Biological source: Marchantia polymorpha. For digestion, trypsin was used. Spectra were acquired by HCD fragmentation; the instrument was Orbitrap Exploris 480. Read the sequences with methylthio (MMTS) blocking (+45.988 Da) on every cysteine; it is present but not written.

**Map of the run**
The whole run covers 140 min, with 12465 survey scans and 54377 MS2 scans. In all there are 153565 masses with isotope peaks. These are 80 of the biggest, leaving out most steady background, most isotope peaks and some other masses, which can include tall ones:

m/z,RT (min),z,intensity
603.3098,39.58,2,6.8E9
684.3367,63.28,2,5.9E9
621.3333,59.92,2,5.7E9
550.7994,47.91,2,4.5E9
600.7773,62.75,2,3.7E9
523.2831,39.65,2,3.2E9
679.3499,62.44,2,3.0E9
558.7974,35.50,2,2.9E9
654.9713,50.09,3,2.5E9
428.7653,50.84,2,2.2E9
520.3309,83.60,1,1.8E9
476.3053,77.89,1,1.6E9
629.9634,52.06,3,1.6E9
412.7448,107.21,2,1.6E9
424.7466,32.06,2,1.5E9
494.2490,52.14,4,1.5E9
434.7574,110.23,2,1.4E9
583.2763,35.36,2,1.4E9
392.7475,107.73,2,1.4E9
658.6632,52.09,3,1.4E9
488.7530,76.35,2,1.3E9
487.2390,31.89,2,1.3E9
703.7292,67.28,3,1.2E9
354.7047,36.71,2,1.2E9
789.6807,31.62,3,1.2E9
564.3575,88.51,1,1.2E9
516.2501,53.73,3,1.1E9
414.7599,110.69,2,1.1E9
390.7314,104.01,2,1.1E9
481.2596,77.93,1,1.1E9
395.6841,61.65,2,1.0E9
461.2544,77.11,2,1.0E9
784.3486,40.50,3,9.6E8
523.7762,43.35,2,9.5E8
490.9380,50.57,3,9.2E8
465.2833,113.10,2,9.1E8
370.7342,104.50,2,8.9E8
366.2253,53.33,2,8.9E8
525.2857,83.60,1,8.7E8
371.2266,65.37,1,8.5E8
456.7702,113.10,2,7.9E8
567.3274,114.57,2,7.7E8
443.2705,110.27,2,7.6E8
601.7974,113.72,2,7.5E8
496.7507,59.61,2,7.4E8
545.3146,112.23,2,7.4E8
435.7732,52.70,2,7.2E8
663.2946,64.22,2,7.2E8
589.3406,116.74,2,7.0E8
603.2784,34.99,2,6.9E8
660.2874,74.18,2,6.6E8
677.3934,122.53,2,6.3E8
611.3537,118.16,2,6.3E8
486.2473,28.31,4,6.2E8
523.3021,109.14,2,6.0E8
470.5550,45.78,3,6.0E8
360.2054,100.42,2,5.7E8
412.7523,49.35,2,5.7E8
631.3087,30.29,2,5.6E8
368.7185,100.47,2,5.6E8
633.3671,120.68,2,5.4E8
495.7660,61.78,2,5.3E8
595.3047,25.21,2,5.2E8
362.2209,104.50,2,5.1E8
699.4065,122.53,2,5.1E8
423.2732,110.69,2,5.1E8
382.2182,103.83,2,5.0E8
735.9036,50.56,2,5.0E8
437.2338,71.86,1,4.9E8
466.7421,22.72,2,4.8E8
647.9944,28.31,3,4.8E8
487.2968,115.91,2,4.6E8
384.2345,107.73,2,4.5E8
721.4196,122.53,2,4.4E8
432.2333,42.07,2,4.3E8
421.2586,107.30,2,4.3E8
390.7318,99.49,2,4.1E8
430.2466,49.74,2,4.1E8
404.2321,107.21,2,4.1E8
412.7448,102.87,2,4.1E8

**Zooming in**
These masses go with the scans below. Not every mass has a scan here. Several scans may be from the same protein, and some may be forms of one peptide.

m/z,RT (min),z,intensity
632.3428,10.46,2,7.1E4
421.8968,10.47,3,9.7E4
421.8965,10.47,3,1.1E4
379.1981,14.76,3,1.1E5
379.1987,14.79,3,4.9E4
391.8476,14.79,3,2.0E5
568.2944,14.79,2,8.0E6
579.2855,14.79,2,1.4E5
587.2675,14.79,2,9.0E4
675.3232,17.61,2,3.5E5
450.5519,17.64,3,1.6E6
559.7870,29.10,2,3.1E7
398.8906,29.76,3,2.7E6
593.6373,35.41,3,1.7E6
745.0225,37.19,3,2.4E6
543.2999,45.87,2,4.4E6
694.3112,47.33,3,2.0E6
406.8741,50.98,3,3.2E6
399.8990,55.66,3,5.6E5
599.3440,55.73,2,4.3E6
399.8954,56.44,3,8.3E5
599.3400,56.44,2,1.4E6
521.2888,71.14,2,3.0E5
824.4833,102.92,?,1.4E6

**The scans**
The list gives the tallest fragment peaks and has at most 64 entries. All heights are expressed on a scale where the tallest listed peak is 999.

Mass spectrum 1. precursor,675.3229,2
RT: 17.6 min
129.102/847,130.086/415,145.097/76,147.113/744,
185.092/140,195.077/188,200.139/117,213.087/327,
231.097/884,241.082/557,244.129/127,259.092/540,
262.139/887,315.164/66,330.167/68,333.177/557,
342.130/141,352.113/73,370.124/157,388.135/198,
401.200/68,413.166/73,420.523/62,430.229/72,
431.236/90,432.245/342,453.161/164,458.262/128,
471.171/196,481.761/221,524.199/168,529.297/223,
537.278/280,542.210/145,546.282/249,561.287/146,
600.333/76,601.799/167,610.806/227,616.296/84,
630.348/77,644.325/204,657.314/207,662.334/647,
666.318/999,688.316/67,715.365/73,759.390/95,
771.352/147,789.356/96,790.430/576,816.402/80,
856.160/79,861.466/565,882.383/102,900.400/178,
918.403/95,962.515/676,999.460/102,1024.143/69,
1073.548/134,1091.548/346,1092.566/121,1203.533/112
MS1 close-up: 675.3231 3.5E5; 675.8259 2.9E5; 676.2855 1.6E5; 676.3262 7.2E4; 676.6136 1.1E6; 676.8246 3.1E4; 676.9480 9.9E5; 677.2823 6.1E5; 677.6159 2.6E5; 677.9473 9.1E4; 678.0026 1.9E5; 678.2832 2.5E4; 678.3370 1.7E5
Interpreted peaks: 147.113 y1 +K, 262.139 y2 +D, 333.177 y3 +A, 432.245 y4 +V, 561.287 y5 +E, 662.334 y6 +T, 790.430 y7 +K, 861.466 y8 +A, 431.236 y8++, 962.515 y9 +T, 481.761 y9++, 1091.548 y10 +E, 546.282 y10++, 610.806 y11++ +E, 259.092 b2 +EE, 388.135 b3 +E, 688.316 b6 +TAK, 789.356 b7 +T, 918.403 b8 +E, 1203.533 b11 +VAD, 129.102 y1-H2O, 130.086 y1-NH3, 244.129 y2-H2O, 315.164 y3-H2O, 644.325 y6-H2O, 1073.548 y10-H2O, 537.278 y10-H2O++, 601.799 y11-H2O++, 241.082 b2-H2O, 370.124 b3-H2O, 471.171 b4-H2O, 542.210 b5-H2O, 771.352 b7-H2O, 900.400 b8-H2O, 999.460 b9-H2O, 231.097 a2, 666.318 prec-H2O++, 200.139 int(AK), 330.167 int(TEV), 401.200 int(TEVA), 430.229 int(ETAK), 458.262 int(KTEV)
Rank 1: EEETAKTEVADK (secure)
Source protein: RRM domain-containing protein (AXG93_412s1230, A0A176VMV3)

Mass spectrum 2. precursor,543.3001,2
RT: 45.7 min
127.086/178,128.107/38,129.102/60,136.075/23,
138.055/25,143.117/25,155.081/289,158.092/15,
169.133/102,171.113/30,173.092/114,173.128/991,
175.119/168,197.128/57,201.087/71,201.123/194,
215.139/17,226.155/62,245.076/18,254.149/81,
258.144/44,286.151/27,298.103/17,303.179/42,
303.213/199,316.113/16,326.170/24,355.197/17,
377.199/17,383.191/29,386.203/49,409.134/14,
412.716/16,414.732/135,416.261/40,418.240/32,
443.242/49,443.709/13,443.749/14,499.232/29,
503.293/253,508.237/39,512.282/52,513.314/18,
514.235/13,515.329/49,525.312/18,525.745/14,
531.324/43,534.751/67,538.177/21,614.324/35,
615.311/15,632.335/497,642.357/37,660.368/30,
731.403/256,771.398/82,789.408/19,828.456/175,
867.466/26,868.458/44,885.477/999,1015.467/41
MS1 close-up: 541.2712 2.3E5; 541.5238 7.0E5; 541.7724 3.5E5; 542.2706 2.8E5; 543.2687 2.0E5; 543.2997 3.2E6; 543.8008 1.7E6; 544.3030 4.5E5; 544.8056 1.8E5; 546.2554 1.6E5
Interpreted peaks: 175.119 y1 +R, 303.179 y2 +Q, 416.261 y3 +I, 503.293 y4 +S, 632.335 y5 +E, 731.403 y6 +V, 828.456 y7 +P, 414.732 y7++, 885.477 y8 +G, 443.242 y8++, 201.123 b2 +TV, 258.144 b3 +G, 355.197 b4 +P, 158.092 y1-NH3, 286.151 y2-NH3, 614.324 y5-H2O, 615.311 y5-NH3, 867.466 y8-H2O, 868.458 y8-NH3, 173.128 a2, 127.086 int(GP-CO), 155.081 int(GP), 169.133 int(PV-CO), 197.128 int(PV), 254.149 int(VGP), 326.170 int(PVE), 383.191 int(GPVE)
Rank 1: TVGPVESIQR (secure)
Source protein: RRM domain-containing protein (AXG93_412s1230, A0A176VMV3)

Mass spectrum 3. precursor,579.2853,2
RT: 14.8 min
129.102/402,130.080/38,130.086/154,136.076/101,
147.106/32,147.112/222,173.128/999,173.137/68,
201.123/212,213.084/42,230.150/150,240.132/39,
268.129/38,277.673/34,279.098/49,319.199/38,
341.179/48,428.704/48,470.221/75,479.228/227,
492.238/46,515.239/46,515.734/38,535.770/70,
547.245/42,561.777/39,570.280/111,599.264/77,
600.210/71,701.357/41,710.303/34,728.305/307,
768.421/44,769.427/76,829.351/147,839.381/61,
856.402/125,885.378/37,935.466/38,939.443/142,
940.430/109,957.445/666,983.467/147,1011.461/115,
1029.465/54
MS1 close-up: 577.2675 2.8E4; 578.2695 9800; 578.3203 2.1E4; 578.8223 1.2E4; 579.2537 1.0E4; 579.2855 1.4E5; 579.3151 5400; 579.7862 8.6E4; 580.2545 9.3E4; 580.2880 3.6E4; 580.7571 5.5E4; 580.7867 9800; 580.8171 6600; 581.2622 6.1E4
Interpreted peaks: 147.112 y1 +K, 319.199 y3 +TA, 470.221 y4 +E[Cation:Na], 599.264 y5 +E, 728.305 y6 +E, 856.402 y7 +K, 428.704 y7++, 957.445 y8 +T, 479.228 y8++, 535.770 y9++ +I, 201.123 b2 +SI, 839.381 b7, 940.430 b8 +T, 1011.461 b9 +A, 129.102 y1-H2O, 130.086 y1-NH3, 710.303 y6-H2O, 939.443 y8-H2O, 173.128 a2, 983.467 a9, 570.280 prec-H2O++, 230.150 int(TK)
Rank 1: SITKEEETAK and a sodium ion in place of a proton (+21.982 Da), position not fixed by the fragments (probable)
Source protein: RRM domain-containing protein (AXG93_412s1230, A0A176VMV3)

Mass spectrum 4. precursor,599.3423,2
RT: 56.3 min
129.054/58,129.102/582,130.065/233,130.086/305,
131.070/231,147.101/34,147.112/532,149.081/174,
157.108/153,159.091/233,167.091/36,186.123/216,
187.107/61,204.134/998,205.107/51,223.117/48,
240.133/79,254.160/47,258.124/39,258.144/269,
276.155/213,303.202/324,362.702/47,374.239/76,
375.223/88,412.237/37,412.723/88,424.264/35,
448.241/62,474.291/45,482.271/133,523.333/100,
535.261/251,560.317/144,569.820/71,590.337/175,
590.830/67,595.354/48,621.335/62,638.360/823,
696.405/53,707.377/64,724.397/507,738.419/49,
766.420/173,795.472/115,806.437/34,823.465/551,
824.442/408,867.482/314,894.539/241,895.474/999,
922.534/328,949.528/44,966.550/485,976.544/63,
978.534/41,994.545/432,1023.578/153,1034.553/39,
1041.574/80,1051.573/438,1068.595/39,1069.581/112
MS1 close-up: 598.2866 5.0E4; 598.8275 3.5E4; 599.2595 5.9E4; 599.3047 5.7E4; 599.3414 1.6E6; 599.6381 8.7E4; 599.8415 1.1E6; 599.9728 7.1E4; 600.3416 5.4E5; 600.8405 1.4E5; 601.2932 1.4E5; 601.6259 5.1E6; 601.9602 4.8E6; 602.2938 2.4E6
Interpreted peaks: 147.112 y1 +K, 204.134 y2 +G, 303.202 y3 +V, 374.239 y4 +A, 560.317 y5 +W, 1041.574 y10, 254.160 b2 +RP, 424.264 b4 +VA, 523.333 b5 +V, 638.360 b6 +D, 824.442 b7 +W, 412.723 b7++, 895.474 b8 +A, 448.241 b8++, 994.545 b9 +V, 1051.573 b10 +G, 129.102 y1-H2O, 130.086 y1-NH3, 186.123 y2-H2O, 187.107 y2-NH3, 621.335 b6-NH3, 867.482 a8, 966.550 a9, 590.337 prec-H2O++, 590.830 prec-NH3++, 258.124 int(WA), 159.091 W immonium
Rank 1: RPVAVDWAVGK (probable)
Source protein: RRM domain-containing protein (AXG93_412s1230, A0A176VMV3)

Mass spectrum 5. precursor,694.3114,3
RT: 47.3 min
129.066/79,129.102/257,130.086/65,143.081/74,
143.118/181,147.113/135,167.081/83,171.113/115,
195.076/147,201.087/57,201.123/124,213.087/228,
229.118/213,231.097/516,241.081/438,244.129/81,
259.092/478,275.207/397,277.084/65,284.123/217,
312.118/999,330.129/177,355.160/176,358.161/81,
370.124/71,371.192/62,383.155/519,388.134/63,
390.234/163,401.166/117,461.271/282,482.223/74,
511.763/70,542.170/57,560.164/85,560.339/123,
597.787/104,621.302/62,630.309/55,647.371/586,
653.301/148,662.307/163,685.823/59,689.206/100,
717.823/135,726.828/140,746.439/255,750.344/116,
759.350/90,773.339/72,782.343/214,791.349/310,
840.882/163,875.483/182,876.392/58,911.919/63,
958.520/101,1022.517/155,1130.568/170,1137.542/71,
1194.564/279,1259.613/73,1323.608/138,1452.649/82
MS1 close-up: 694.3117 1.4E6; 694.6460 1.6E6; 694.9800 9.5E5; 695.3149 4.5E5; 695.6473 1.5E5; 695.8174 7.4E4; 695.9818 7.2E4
Interpreted peaks: 147.113 y1 +K, 275.207 y2 +K, 390.234 y3 +D, 461.271 y4 +A, 560.339 y5 +V, 647.371 y6 +S, 746.439 y7 +V, 875.483 y8 +E, 1022.517 y9 +M[Oxidation], 511.763 y9++, 1137.542 y10 +D, 1194.564 y11 +G, 597.787 y11++, 1323.608 y12 +E, 662.307 y12++, 1452.649 y13 +E, 726.828 y13++, 791.349 y14++ +E, 840.882 y15++ +V, 911.919 y17++ +AA, 259.092 b2 +EE, 330.129 b3 +A, 401.166 b4 +A, 129.102 y1-H2O, 130.086 y1-NH3, 958.520 y9-CH4SO, 1130.568 y11-CH4SO, 1259.613 y12-CH4SO, 630.309 y12-CH4SO++, 653.301 y12-H2O++, 717.823 y13-H2O++, 759.350 y14-CH4SO++, 782.343 y14-H2O++, 241.081 b2-H2O, 312.118 b3-H2O, 383.155 b4-H2O, 482.223 b5-H2O, 231.097 a2, 143.081 int(AA), 143.118 int(AV-CO), 171.113 int(AV), 201.087 int(EA), 201.123 int(VE-CO), 229.118 int(VE), 244.129 int(DK), 277.084 int(M[Oxidation]E), 358.161 int(VEE), 370.124 int(EEE-H2O), 371.192 int(EAAV), 388.134 int(EEE)
Rank 1: EEAAVEEEGDM[Oxidation]EVSVADKK (secure)
Source protein: RRM domain-containing protein (AXG93_412s1230, A0A176VMV3)

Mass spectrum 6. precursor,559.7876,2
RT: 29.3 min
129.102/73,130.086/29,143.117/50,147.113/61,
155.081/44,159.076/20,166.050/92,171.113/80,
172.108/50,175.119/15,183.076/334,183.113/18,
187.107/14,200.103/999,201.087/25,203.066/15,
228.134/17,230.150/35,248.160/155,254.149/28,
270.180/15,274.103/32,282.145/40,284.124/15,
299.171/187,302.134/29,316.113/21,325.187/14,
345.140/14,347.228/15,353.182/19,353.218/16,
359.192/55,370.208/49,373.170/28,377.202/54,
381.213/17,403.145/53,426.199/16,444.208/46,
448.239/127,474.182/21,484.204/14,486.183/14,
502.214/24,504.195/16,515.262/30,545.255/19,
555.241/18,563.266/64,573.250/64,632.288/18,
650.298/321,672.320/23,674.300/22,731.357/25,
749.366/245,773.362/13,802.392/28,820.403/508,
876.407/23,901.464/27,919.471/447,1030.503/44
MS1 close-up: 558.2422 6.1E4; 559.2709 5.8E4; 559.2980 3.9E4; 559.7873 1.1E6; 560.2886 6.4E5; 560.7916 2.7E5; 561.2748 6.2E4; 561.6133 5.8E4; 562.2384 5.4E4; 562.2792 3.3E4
Interpreted peaks: 147.113 y1 +K, 248.160 y2 +T, 377.202 y3 +E, 448.239 y4 +A, 563.266 y5 +D, 650.298 y6 +S, 749.366 y7 +V, 820.403 y8 +A, 919.471 y9 +V, 200.103 b2 +AQ, 299.171 b3 +V, 370.208 b4 +A, 129.102 y1-H2O, 130.086 y1-NH3, 230.150 y2-H2O, 359.192 y3-H2O, 545.255 y5-H2O, 632.288 y6-H2O, 731.357 y7-H2O, 802.392 y8-H2O, 901.464 y9-H2O, 1030.503 y10-NH3, 515.262 y10-H2O++, 183.076 b2-NH3, 282.145 b3-NH3, 353.182 b4-NH3, 172.108 a2, 143.117 int(VA-CO), 171.113 int(VA), 187.107 int(VS), 201.087 int(AE), 203.066 int(SD), 228.134 int(QV), 270.180 int(VAV), 274.103 int(SDA), 284.124 int(VSD-H2O), 302.134 int(VSD), 316.113 int(DAE), 373.170 int(AVSD), 403.145 int(SDAE)
Rank 1: AQVAVSDAETK (secure)
Source protein: RRM domain-containing protein (AXG93_412s1230, A0A176VMV3)

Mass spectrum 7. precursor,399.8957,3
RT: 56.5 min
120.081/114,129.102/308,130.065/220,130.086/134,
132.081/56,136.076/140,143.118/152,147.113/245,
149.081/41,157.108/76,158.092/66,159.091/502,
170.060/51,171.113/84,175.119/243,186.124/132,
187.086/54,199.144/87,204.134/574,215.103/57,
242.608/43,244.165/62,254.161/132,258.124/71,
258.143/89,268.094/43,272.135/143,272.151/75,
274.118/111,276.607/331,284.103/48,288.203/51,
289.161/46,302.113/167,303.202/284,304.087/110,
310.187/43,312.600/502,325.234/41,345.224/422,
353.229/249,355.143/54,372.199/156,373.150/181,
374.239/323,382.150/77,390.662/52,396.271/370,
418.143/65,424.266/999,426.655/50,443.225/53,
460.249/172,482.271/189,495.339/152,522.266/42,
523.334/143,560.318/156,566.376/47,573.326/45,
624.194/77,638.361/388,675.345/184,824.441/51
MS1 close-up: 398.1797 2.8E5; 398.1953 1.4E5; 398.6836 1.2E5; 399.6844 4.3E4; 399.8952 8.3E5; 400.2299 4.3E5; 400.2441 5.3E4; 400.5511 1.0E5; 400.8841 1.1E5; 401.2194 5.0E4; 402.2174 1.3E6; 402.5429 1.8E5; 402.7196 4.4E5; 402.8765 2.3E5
The same neutral mass as scan 4, in a different charge state and at about the same time. Shared peaks include scan 4's b5, b6, b7, y1, y2, y3, y4 and y5.
Interpreted peaks: 147.113 y1 +K, 204.134 y2 +G, 303.202 y3 +V, 374.239 y4 +A, 560.318 y5 +W, 675.345 y6 +D, 254.161 b2 +RP, 353.229 b3 +V, 424.266 b4 +A, 523.334 b5 +V, 638.361 b6 +D, 824.441 b7 +W, 129.102 y1-H2O, 130.086 y1-NH3, 186.124 y2-H2O, 272.151 y5-NH3++, 325.234 a3, 396.271 a4, 495.339 a5, 143.118 int(VA-CO), 171.113 int(VA), 215.103 int(VD), 258.124 int(WA), 274.118 int(DW-CO), 302.113 int(DW), 373.150 int(DWA), 159.091 W immonium
Rank 1: RPVAVDWAVGK (secure)
Source protein: RRM domain-containing protein (AXG93_412s1230, A0A176VMV3)

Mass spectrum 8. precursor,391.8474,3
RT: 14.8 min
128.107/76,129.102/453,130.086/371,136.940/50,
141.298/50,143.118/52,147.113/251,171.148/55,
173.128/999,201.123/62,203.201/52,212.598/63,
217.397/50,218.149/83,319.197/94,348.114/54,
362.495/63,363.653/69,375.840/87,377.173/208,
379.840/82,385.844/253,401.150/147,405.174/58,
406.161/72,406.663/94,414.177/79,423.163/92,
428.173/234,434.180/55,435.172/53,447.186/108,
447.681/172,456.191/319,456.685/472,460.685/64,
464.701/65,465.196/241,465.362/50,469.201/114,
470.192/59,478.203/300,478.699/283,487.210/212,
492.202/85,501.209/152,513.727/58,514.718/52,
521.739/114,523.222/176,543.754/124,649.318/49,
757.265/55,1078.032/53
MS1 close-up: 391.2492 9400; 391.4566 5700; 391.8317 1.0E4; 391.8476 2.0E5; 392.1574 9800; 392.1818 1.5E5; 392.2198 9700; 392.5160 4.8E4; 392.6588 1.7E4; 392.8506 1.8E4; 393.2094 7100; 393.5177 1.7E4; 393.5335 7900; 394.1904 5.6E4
Relative to scan 3, the neutral mass is about 15.96 Da heavier. Shared peaks include scan 3's b2, y1 and y3. Moved by the same mass, divided by the ion's charge: that scan's y8++ to 487.210, y9++ to 543.754.
Interpreted peaks: 147.113 y1 +K, 218.149 y2 +A, 319.197 y3 +T, 487.210 y8++, 543.754 y9++ +I, 201.123 b2 +SI, 363.653 b6++, 428.173 b7++ +E, 478.699 b8++ +T, 129.102 y1-H2O, 130.086 y1-NH3, 478.203 y8-H2O++, 173.128 a2, 385.844 prec-H2O+++
Rank 1: SITKEEETAK + a calcium ion in place of two protons (+37.947 Da) (site open) (probable)
Source protein: RRM domain-containing protein (AXG93_412s1230, A0A176VMV3)

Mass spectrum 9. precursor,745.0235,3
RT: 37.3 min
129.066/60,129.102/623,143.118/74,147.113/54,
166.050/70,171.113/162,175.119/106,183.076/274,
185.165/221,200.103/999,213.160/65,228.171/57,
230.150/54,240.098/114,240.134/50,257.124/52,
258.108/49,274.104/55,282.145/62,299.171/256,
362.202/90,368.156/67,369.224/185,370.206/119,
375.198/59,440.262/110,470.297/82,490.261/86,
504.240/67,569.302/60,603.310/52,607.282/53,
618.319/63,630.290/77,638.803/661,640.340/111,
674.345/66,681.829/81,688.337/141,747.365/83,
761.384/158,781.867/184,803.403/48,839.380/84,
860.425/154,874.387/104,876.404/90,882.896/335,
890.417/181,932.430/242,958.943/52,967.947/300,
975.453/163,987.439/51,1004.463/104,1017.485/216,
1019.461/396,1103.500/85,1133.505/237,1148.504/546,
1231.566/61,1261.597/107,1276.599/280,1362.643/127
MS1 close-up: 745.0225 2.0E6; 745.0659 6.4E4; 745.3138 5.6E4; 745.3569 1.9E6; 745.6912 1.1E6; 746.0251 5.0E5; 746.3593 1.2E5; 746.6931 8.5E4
Compared with scan 6, this peptide measures about 1114.49 Da heavier. Recurring here: that scan's b2, b3, b4 and y1. Shifted by that mass: that scan's y2 to 1362.643 (y12 here).
Interpreted peaks: 147.113 y1 +K, 362.202 y4 +GSA, 490.261 y5 +Q, 618.319 y6 +Q, 747.365 y7 +E, 876.404 y8 +E, 1004.463 y9 +Q, 1133.505 y10 +E, 1261.597 y11 +K, 1362.643 y12 +T, 681.829 y12++, 781.867 y14++ +AE, 839.380 y15++ +D, 882.896 y16++ +S, 932.430 y17++ +V, 967.947 y18++ +A, 1017.485 y19++ +V, 200.103 b2 +AQ, 299.171 b3 +V, 370.206 b4 +A, 129.102 y1-H2O, 987.439 y9-NH3, 874.387 y16-NH3++, 958.943 y18-H2O++, 183.076 b2-NH3, 282.145 b3-NH3, 143.118 int(VA-CO), 171.113 int(VA), 230.150 int(TK), 240.098 int(EQ-H2O), 257.124 int(QQ), 258.108 int(EQ), 274.104 int(SDA)
Rank 1: AQVAVSDAETKEQEEQQGSAK (secure)
Source protein: RRM domain-containing protein (AXG93_412s1230, A0A176VMV3)
Likely co-fragmented peptide: IVKEEESAVEAER, 2+, precursor 744.88. Ions: 175.119 y1, 213.160 b2, 375.198 y3, 470.297 b4, 504.240 y4, 603.310 y5, 674.345 y6, 890.417 y8, 1019.461 y9, 1148.504 y10, 1276.599 y11

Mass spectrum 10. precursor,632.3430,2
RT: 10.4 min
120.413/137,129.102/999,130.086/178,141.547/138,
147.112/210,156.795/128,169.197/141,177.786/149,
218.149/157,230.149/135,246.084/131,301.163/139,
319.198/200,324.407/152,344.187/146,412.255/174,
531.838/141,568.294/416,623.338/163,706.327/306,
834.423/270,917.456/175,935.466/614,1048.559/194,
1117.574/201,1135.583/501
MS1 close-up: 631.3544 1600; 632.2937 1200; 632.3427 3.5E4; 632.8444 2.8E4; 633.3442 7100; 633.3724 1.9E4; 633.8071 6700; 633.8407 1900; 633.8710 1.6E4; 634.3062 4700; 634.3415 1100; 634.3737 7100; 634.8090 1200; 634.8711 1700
Compared with scan 8, this peptide measures about 90.15 Da heavier. Shared peaks include that scan's y1, y2 and y3.
Interpreted peaks: 147.112 y1 +K, 218.149 y2 +A, 319.198 y3 +T, 706.327 y6 +EEE, 834.423 y7 +K, 935.466 y8 +T, 1048.559 y9 +I, 1135.583 y10 +S, 568.294 y10++, 1117.574 b10, 129.102 y1-H2O, 130.086 y1-NH3, 917.456 y8-H2O, 412.255 b4-H2O, 623.338 prec-H2O++, 230.149 int(TK)
Rank 1: KSITKEEETAK (secure)
Source protein: RRM domain-containing protein (AXG93_412s1230, A0A176VMV3)

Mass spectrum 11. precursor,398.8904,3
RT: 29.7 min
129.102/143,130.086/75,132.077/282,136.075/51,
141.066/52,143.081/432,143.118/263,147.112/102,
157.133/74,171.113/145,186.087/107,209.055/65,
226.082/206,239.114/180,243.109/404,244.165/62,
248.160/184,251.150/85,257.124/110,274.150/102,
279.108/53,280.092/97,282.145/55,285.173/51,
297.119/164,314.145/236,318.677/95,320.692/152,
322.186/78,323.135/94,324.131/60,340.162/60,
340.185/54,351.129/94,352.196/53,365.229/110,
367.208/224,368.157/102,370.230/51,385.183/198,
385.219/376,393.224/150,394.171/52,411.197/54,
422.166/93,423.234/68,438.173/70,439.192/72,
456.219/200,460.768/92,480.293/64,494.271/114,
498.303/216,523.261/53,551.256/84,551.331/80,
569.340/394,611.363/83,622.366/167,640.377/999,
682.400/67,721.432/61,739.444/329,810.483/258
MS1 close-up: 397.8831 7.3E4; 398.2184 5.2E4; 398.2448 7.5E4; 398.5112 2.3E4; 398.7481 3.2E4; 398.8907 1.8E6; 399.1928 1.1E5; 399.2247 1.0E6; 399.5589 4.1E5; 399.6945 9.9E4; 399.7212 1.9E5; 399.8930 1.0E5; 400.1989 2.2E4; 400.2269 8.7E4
Interpreted peaks: 147.112 y1 +K, 248.160 y2 +T, 385.219 y3 +H, 498.303 y4 +L, 569.340 y5 +A, 285.173 y5++, 640.377 y6 +A, 320.692 y6++, 739.444 y7 +V, 370.230 y7++, 810.483 y8 +A, 143.081 b2 +AA, 257.124 b3 +N, 385.183 b4 +Q, 456.219 b5 +A, 129.102 y1-H2O, 130.086 y1-NH3, 367.208 y3-H2O, 480.293 y4-H2O, 551.331 y5-H2O, 622.366 y6-H2O, 721.432 y7-H2O, 460.768 y9-H2O++, 239.114 b3-H2O, 368.157 b4-NH3, 439.192 b5-NH3, 143.118 int(AV-CO), 171.113 int(AV), 186.087 int(AN), 243.109 int(NQ), 251.150 int(LH), 314.145 int(ANQ), 322.186 int(ALH), 352.196 int(LHT), 393.224 int(AALH), 423.234 int(ALHT)
Rank 1: AANQAVAALHTK (secure)
Source protein: RRM domain-containing protein (AXG93_412s1230, A0A176VMV3)

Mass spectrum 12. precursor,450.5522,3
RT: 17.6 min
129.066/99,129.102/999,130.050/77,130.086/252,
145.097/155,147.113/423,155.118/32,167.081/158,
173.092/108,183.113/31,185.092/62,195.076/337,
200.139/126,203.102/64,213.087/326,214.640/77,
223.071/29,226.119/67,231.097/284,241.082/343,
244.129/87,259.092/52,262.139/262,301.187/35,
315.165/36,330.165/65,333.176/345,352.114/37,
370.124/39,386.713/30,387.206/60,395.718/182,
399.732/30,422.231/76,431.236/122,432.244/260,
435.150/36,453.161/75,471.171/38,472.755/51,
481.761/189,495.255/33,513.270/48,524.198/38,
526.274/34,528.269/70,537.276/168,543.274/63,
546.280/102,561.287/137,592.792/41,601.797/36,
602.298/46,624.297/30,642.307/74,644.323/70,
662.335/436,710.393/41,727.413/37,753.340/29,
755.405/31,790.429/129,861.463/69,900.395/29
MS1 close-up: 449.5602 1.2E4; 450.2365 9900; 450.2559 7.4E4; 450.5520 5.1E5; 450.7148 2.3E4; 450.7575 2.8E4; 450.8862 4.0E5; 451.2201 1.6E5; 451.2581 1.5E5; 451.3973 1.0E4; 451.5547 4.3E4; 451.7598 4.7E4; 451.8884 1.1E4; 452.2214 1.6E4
The same neutral mass as scan 1, at another charge and at about the same time. Recurring here: scan 1's y4, y5, y6, y7, y8, y8++, y9++ and y10++.
Interpreted peaks: 147.113 y1 +K, 262.139 y2 +D, 333.176 y3 +A, 432.244 y4 +V, 561.287 y5 +E, 662.335 y6 +T, 790.429 y7 +K, 395.718 y7++, 861.463 y8 +A, 431.236 y8++, 481.761 y9++ +T, 546.280 y10++ +E, 259.092 b2 +EE, 129.102 y1-H2O, 130.086 y1-NH3, 244.129 y2-H2O, 315.165 y3-H2O, 543.274 y5-H2O, 644.323 y6-H2O, 386.713 y7-H2O++, 387.206 y7-NH3++, 422.231 y8-H2O++, 472.755 y9-H2O++, 537.276 y10-H2O++, 601.797 y11-H2O++, 241.082 b2-H2O, 370.124 b3-H2O, 471.171 b4-H2O, 900.395 b8-H2O, 231.097 a2, 145.097 int(TA-CO), 173.092 int(TA), 200.139 int(AK), 301.187 int(TAK), 330.165 int(TEV), 602.298 y11-H2O++ isotope
Rank 1: EEETAKTEVADK (secure)
Source protein: RRM domain-containing protein (AXG93_412s1230, A0A176VMV3)

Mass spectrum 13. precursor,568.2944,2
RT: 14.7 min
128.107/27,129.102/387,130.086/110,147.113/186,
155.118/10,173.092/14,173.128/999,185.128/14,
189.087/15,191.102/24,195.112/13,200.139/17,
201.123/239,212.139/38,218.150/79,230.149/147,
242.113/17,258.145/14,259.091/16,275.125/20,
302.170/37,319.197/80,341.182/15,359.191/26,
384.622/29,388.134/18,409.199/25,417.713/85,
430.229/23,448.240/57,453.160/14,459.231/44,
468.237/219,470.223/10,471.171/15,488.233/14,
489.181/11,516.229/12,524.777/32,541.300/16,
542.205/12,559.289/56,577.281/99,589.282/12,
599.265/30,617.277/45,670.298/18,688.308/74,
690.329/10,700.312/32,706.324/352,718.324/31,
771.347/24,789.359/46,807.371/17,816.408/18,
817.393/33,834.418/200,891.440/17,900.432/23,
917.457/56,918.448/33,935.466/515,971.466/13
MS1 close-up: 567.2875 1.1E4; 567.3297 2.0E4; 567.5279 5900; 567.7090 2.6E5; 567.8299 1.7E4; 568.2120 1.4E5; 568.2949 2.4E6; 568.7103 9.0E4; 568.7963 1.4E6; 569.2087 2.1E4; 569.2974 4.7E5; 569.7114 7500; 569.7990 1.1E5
Compared with scan 3, the neutral mass is about 21.98 Da lighter. Shared peaks include scan 3's b2, y1 and y3. Shifted by that mass: scan 3's b7 to 817.393, b8 to 918.448, y4 to 448.240, y5 to 577.281, y6 to 706.324.
Interpreted peaks: 147.113 y1 +K, 218.150 y2 +A, 319.197 y3 +T, 448.240 y4 +E, 577.281 y5 +E, 706.324 y6 +E, 834.418 y7 +K, 417.713 y7++, 935.466 y8 +T, 468.237 y8++, 524.777 y9++ +I, 201.123 b2 +SI, 302.170 b3 +T, 817.393 b7, 409.199 b7++, 918.448 b8 +T, 129.102 y1-H2O, 130.086 y1-NH3, 200.139 y2-H2O, 430.229 y4-H2O, 688.308 y6-H2O, 816.408 y7-H2O, 917.457 y8-H2O, 459.231 y8-H2O++, 541.300 b5-H2O, 900.432 b8-H2O, 971.466 b9-H2O, 173.128 a2, 559.289 prec-H2O++, 173.092 int(TA), 212.139 int(TK-H2O), 230.149 int(TK), 258.145 int(KE), 259.091 int(EE), 341.182 int(TKE-H2O), 359.191 int(TKE), 388.134 int(EEE), 488.233 int(TKEE), 489.181 int(EEET), 516.229 int(KEEE)
Rank 1: SITKEEETAK (secure)
Source protein: RRM domain-containing protein (AXG93_412s1230, A0A176VMV3)

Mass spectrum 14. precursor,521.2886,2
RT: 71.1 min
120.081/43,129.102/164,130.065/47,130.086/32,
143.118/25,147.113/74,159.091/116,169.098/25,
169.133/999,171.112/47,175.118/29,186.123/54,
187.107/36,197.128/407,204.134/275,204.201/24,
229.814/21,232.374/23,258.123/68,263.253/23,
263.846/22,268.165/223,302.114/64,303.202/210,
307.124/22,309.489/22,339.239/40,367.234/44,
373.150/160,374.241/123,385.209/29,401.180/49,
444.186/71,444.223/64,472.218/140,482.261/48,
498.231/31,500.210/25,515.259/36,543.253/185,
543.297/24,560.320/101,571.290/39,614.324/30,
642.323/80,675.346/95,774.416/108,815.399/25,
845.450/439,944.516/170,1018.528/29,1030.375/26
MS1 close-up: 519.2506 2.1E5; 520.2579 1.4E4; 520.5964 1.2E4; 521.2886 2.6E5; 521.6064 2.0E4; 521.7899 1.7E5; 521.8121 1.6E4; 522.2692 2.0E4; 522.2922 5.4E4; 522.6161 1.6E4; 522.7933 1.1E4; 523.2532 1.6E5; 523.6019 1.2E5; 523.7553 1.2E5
Against scan 7, this peptide measures about 156.10 Da lighter. The peaks in common include scan 7's y1, y2, y3, y4, y5 and y6. Moved by the same mass: that scan's b3 to 197.128 (b2 here), b4 to 268.165 (b3 here), b5 to 367.234 (b4 here), b6 to 482.261 (b5 here).
Interpreted peaks: 147.113 y1 +K, 204.134 y2 +G, 303.202 y3 +V, 374.241 y4 +A, 560.320 y5 +W, 675.346 y6 +D, 774.416 y7 +V, 845.450 y8 +A, 944.516 y9 +V, 197.128 b2 +PV, 268.165 b3 +A, 367.234 b4 +V, 482.261 b5 +D, 129.102 y1-H2O, 130.086 y1-NH3, 186.123 y2-H2O, 187.107 y2-NH3, 543.297 y5-NH3, 169.133 a2, 339.239 a4, 143.118 int(VA-CO), 171.112 int(VA), 258.123 int(WA), 302.114 int(DW), 373.150 int(DWA), 385.209 int(VAVD), 401.180 int(VDW), 472.218 int(AVDW), 159.091 W immonium
Rank 1: PVAVDWAVGK (secure)
Source protein: RRM domain-containing protein (AXG93_412s1230, A0A176VMV3)

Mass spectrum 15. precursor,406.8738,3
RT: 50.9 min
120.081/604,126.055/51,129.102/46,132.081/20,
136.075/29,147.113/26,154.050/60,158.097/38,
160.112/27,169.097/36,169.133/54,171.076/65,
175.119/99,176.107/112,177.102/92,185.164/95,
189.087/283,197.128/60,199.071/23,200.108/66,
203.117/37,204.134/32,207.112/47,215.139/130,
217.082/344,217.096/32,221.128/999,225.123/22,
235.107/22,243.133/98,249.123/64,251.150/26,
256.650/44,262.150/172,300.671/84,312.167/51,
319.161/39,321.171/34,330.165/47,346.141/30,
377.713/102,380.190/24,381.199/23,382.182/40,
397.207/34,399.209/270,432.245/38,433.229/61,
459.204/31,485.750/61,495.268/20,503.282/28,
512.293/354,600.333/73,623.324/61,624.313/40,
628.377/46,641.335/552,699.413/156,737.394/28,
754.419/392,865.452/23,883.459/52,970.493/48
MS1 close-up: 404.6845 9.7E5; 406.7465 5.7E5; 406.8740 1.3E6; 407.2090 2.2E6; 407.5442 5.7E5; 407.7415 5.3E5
Interpreted peaks: 175.119 y1 +R, 262.150 y2 +S, 399.209 y3 +H, 200.108 y3++, 512.293 y4 +L, 256.650 y4++, 641.335 y5 +E, 321.171 y5++, 754.419 y6 +I, 377.713 y6++, 883.459 y7 +E, 970.493 y8 +S, 485.750 y8++, 249.123 b2 +TF, 381.199 y3-H2O, 382.182 y3-NH3, 495.268 y4-NH3, 623.324 y5-H2O, 624.313 y5-NH3, 312.167 y5-H2O++, 737.394 y6-NH3, 865.452 y7-H2O, 433.229 y7-H2O++, 221.128 a2, 189.087 int(SE-CO), 199.071 int(SE-H2O), 207.112 int(FS-CO), 215.139 int(EI-CO), 217.082 int(SE), 217.096 int(FS-H2O), 225.123 int(EI-H2O), 235.107 int(FS), 243.133 int(EI), 251.150 int(LH), 330.165 int(SEI), 380.190 int(ELH), 120.081 F immonium
Rank 1: TFSEIELHSR (secure)
Source protein: RRM domain-containing protein (AXG93_412s1230, A0A176VMV3)

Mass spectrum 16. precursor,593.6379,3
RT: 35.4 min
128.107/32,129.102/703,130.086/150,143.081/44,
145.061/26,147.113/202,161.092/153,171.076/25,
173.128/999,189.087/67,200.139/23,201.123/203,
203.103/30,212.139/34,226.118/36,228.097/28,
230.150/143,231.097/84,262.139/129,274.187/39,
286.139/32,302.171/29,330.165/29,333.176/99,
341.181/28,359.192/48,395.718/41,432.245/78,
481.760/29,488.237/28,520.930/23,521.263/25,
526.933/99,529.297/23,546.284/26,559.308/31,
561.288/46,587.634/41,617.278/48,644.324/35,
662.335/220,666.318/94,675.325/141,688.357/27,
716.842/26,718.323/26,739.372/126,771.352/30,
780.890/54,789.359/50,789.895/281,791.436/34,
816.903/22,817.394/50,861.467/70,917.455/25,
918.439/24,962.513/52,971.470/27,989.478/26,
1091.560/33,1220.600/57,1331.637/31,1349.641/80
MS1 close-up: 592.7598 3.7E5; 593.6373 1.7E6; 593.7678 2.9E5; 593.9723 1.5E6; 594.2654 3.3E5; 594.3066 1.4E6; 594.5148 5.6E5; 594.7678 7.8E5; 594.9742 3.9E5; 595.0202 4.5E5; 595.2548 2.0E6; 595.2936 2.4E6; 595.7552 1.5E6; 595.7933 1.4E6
Against scan 12, this peptide measures about 429.26 Da heavier. Recurring here: scan 12's y3, y4, y5, y6, y7++, y8, y9++ and y10++. Shifted by that mass: that scan's b2 to 688.357 (b6 here).
Interpreted peaks: 147.113 y1 +K, 262.139 y2 +D, 333.176 y3 +A, 432.245 y4 +V, 561.288 y5 +E, 662.335 y6 +T, 395.718 y7++ +K, 861.467 y8 +A, 962.513 y9 +T, 481.760 y9++, 1091.560 y10 +E, 546.284 y10++, 1220.600 y11 +E, 1349.641 y12 +E, 675.325 y12++, 739.372 y13++ +K, 789.895 y14++ +T, 526.933 y14+++, 201.123 b2 +SI, 302.171 b3 +T, 559.308 b5 +KE, 688.357 b6 +E, 817.394 b7 +E, 918.439 b8 +T, 989.478 b9 +A, 816.903 b15++, 129.102 y1-H2O, 130.086 y1-NH3, 644.324 y6-H2O, 1331.637 y12-H2O, 666.318 y12-H2O++, 780.890 y14-H2O++, 971.470 b9-H2O, 173.128 a2, 587.634 prec-H2O+++, 200.139 int(AK), 203.103 int(ET-CO), 212.139 int(TK-H2O), 230.150 int(TK), 231.097 int(ET), 286.139 int(VAD), 330.165 int(TEV), 341.181 int(TKE-H2O), 359.192 int(TKE), 488.237 int(TKEE)
Rank 1: SITKEEETAKTEVADK (secure)
Source protein: RRM domain-containing protein (AXG93_412s1230, A0A176VMV3)

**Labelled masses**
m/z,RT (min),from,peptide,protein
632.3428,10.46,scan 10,KSITKEEETAK,RRM domain-containing protein (A0A176VMV3)
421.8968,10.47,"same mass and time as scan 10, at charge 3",KSITKEEETAK,RRM domain-containing protein (A0A176VMV3)
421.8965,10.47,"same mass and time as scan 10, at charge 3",KSITKEEETAK,RRM domain-containing protein (A0A176VMV3)
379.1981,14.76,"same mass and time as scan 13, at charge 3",SITKEEETAK,RRM domain-containing protein (A0A176VMV3)
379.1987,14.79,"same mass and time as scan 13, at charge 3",SITKEEETAK,RRM domain-containing protein (A0A176VMV3)
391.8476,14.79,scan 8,SITKEEETAK with a calcium ion in place of two protons (+37.947 Da) (unlocalised),RRM domain-containing protein (A0A176VMV3)
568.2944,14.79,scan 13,SITKEEETAK,RRM domain-containing protein (A0A176VMV3)
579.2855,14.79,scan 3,"SITKEEETAK and a sodium ion in place of a proton (+21.982 Da), position not fixed by the fragments",RRM domain-containing protein (A0A176VMV3)
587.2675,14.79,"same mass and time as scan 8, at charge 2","SITKEEETAK and a calcium ion in place of two protons (+37.947 Da), position not fixed by the fragments",RRM domain-containing protein (A0A176VMV3)
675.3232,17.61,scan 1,EEETAKTEVADK,RRM domain-containing protein (A0A176VMV3)
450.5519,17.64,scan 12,EEETAKTEVADK,RRM domain-containing protein (A0A176VMV3)
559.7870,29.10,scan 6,AQVAVSDAETK,RRM domain-containing protein (A0A176VMV3)
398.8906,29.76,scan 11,AANQAVAALHTK,RRM domain-containing protein (A0A176VMV3)
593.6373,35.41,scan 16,SITKEEETAKTEVADK,RRM domain-containing protein (A0A176VMV3)
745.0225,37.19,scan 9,AQVAVSDAETKEQEEQQGSAK,RRM domain-containing protein (A0A176VMV3)
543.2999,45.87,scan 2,TVGPVESIQR,RRM domain-containing protein (A0A176VMV3)
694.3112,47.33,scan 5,EEAAVEEEGDM[Oxidation]EVSVADKK,RRM domain-containing protein (A0A176VMV3)
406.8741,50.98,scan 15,TFSEIELHSR,RRM domain-containing protein (A0A176VMV3)
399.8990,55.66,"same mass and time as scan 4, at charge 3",RPVAVDWAVGK,RRM domain-containing protein (A0A176VMV3)
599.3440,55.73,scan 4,RPVAVDWAVGK,RRM domain-containing protein (A0A176VMV3)
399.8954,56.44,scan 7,RPVAVDWAVGK,RRM domain-containing protein (A0A176VMV3)
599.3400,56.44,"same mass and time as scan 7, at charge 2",RPVAVDWAVGK,RRM domain-containing protein (A0A176VMV3)
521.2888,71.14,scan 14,PVAVDWAVGK,RRM domain-containing protein (A0A176VMV3)
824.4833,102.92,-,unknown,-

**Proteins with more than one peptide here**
- Scans 1, 2, 3, 4, 5, 6, 7, 8, 9, 10, 11, 12, 13, 14, 15 and 16: 12 peptides of RRM domain-containing protein (AXG93_412s1230, A0A176VMV3). These scans cover residues 309-329, 356-375, 396-407, 497-507, 567-583 and 593-611 of its 1242 residues.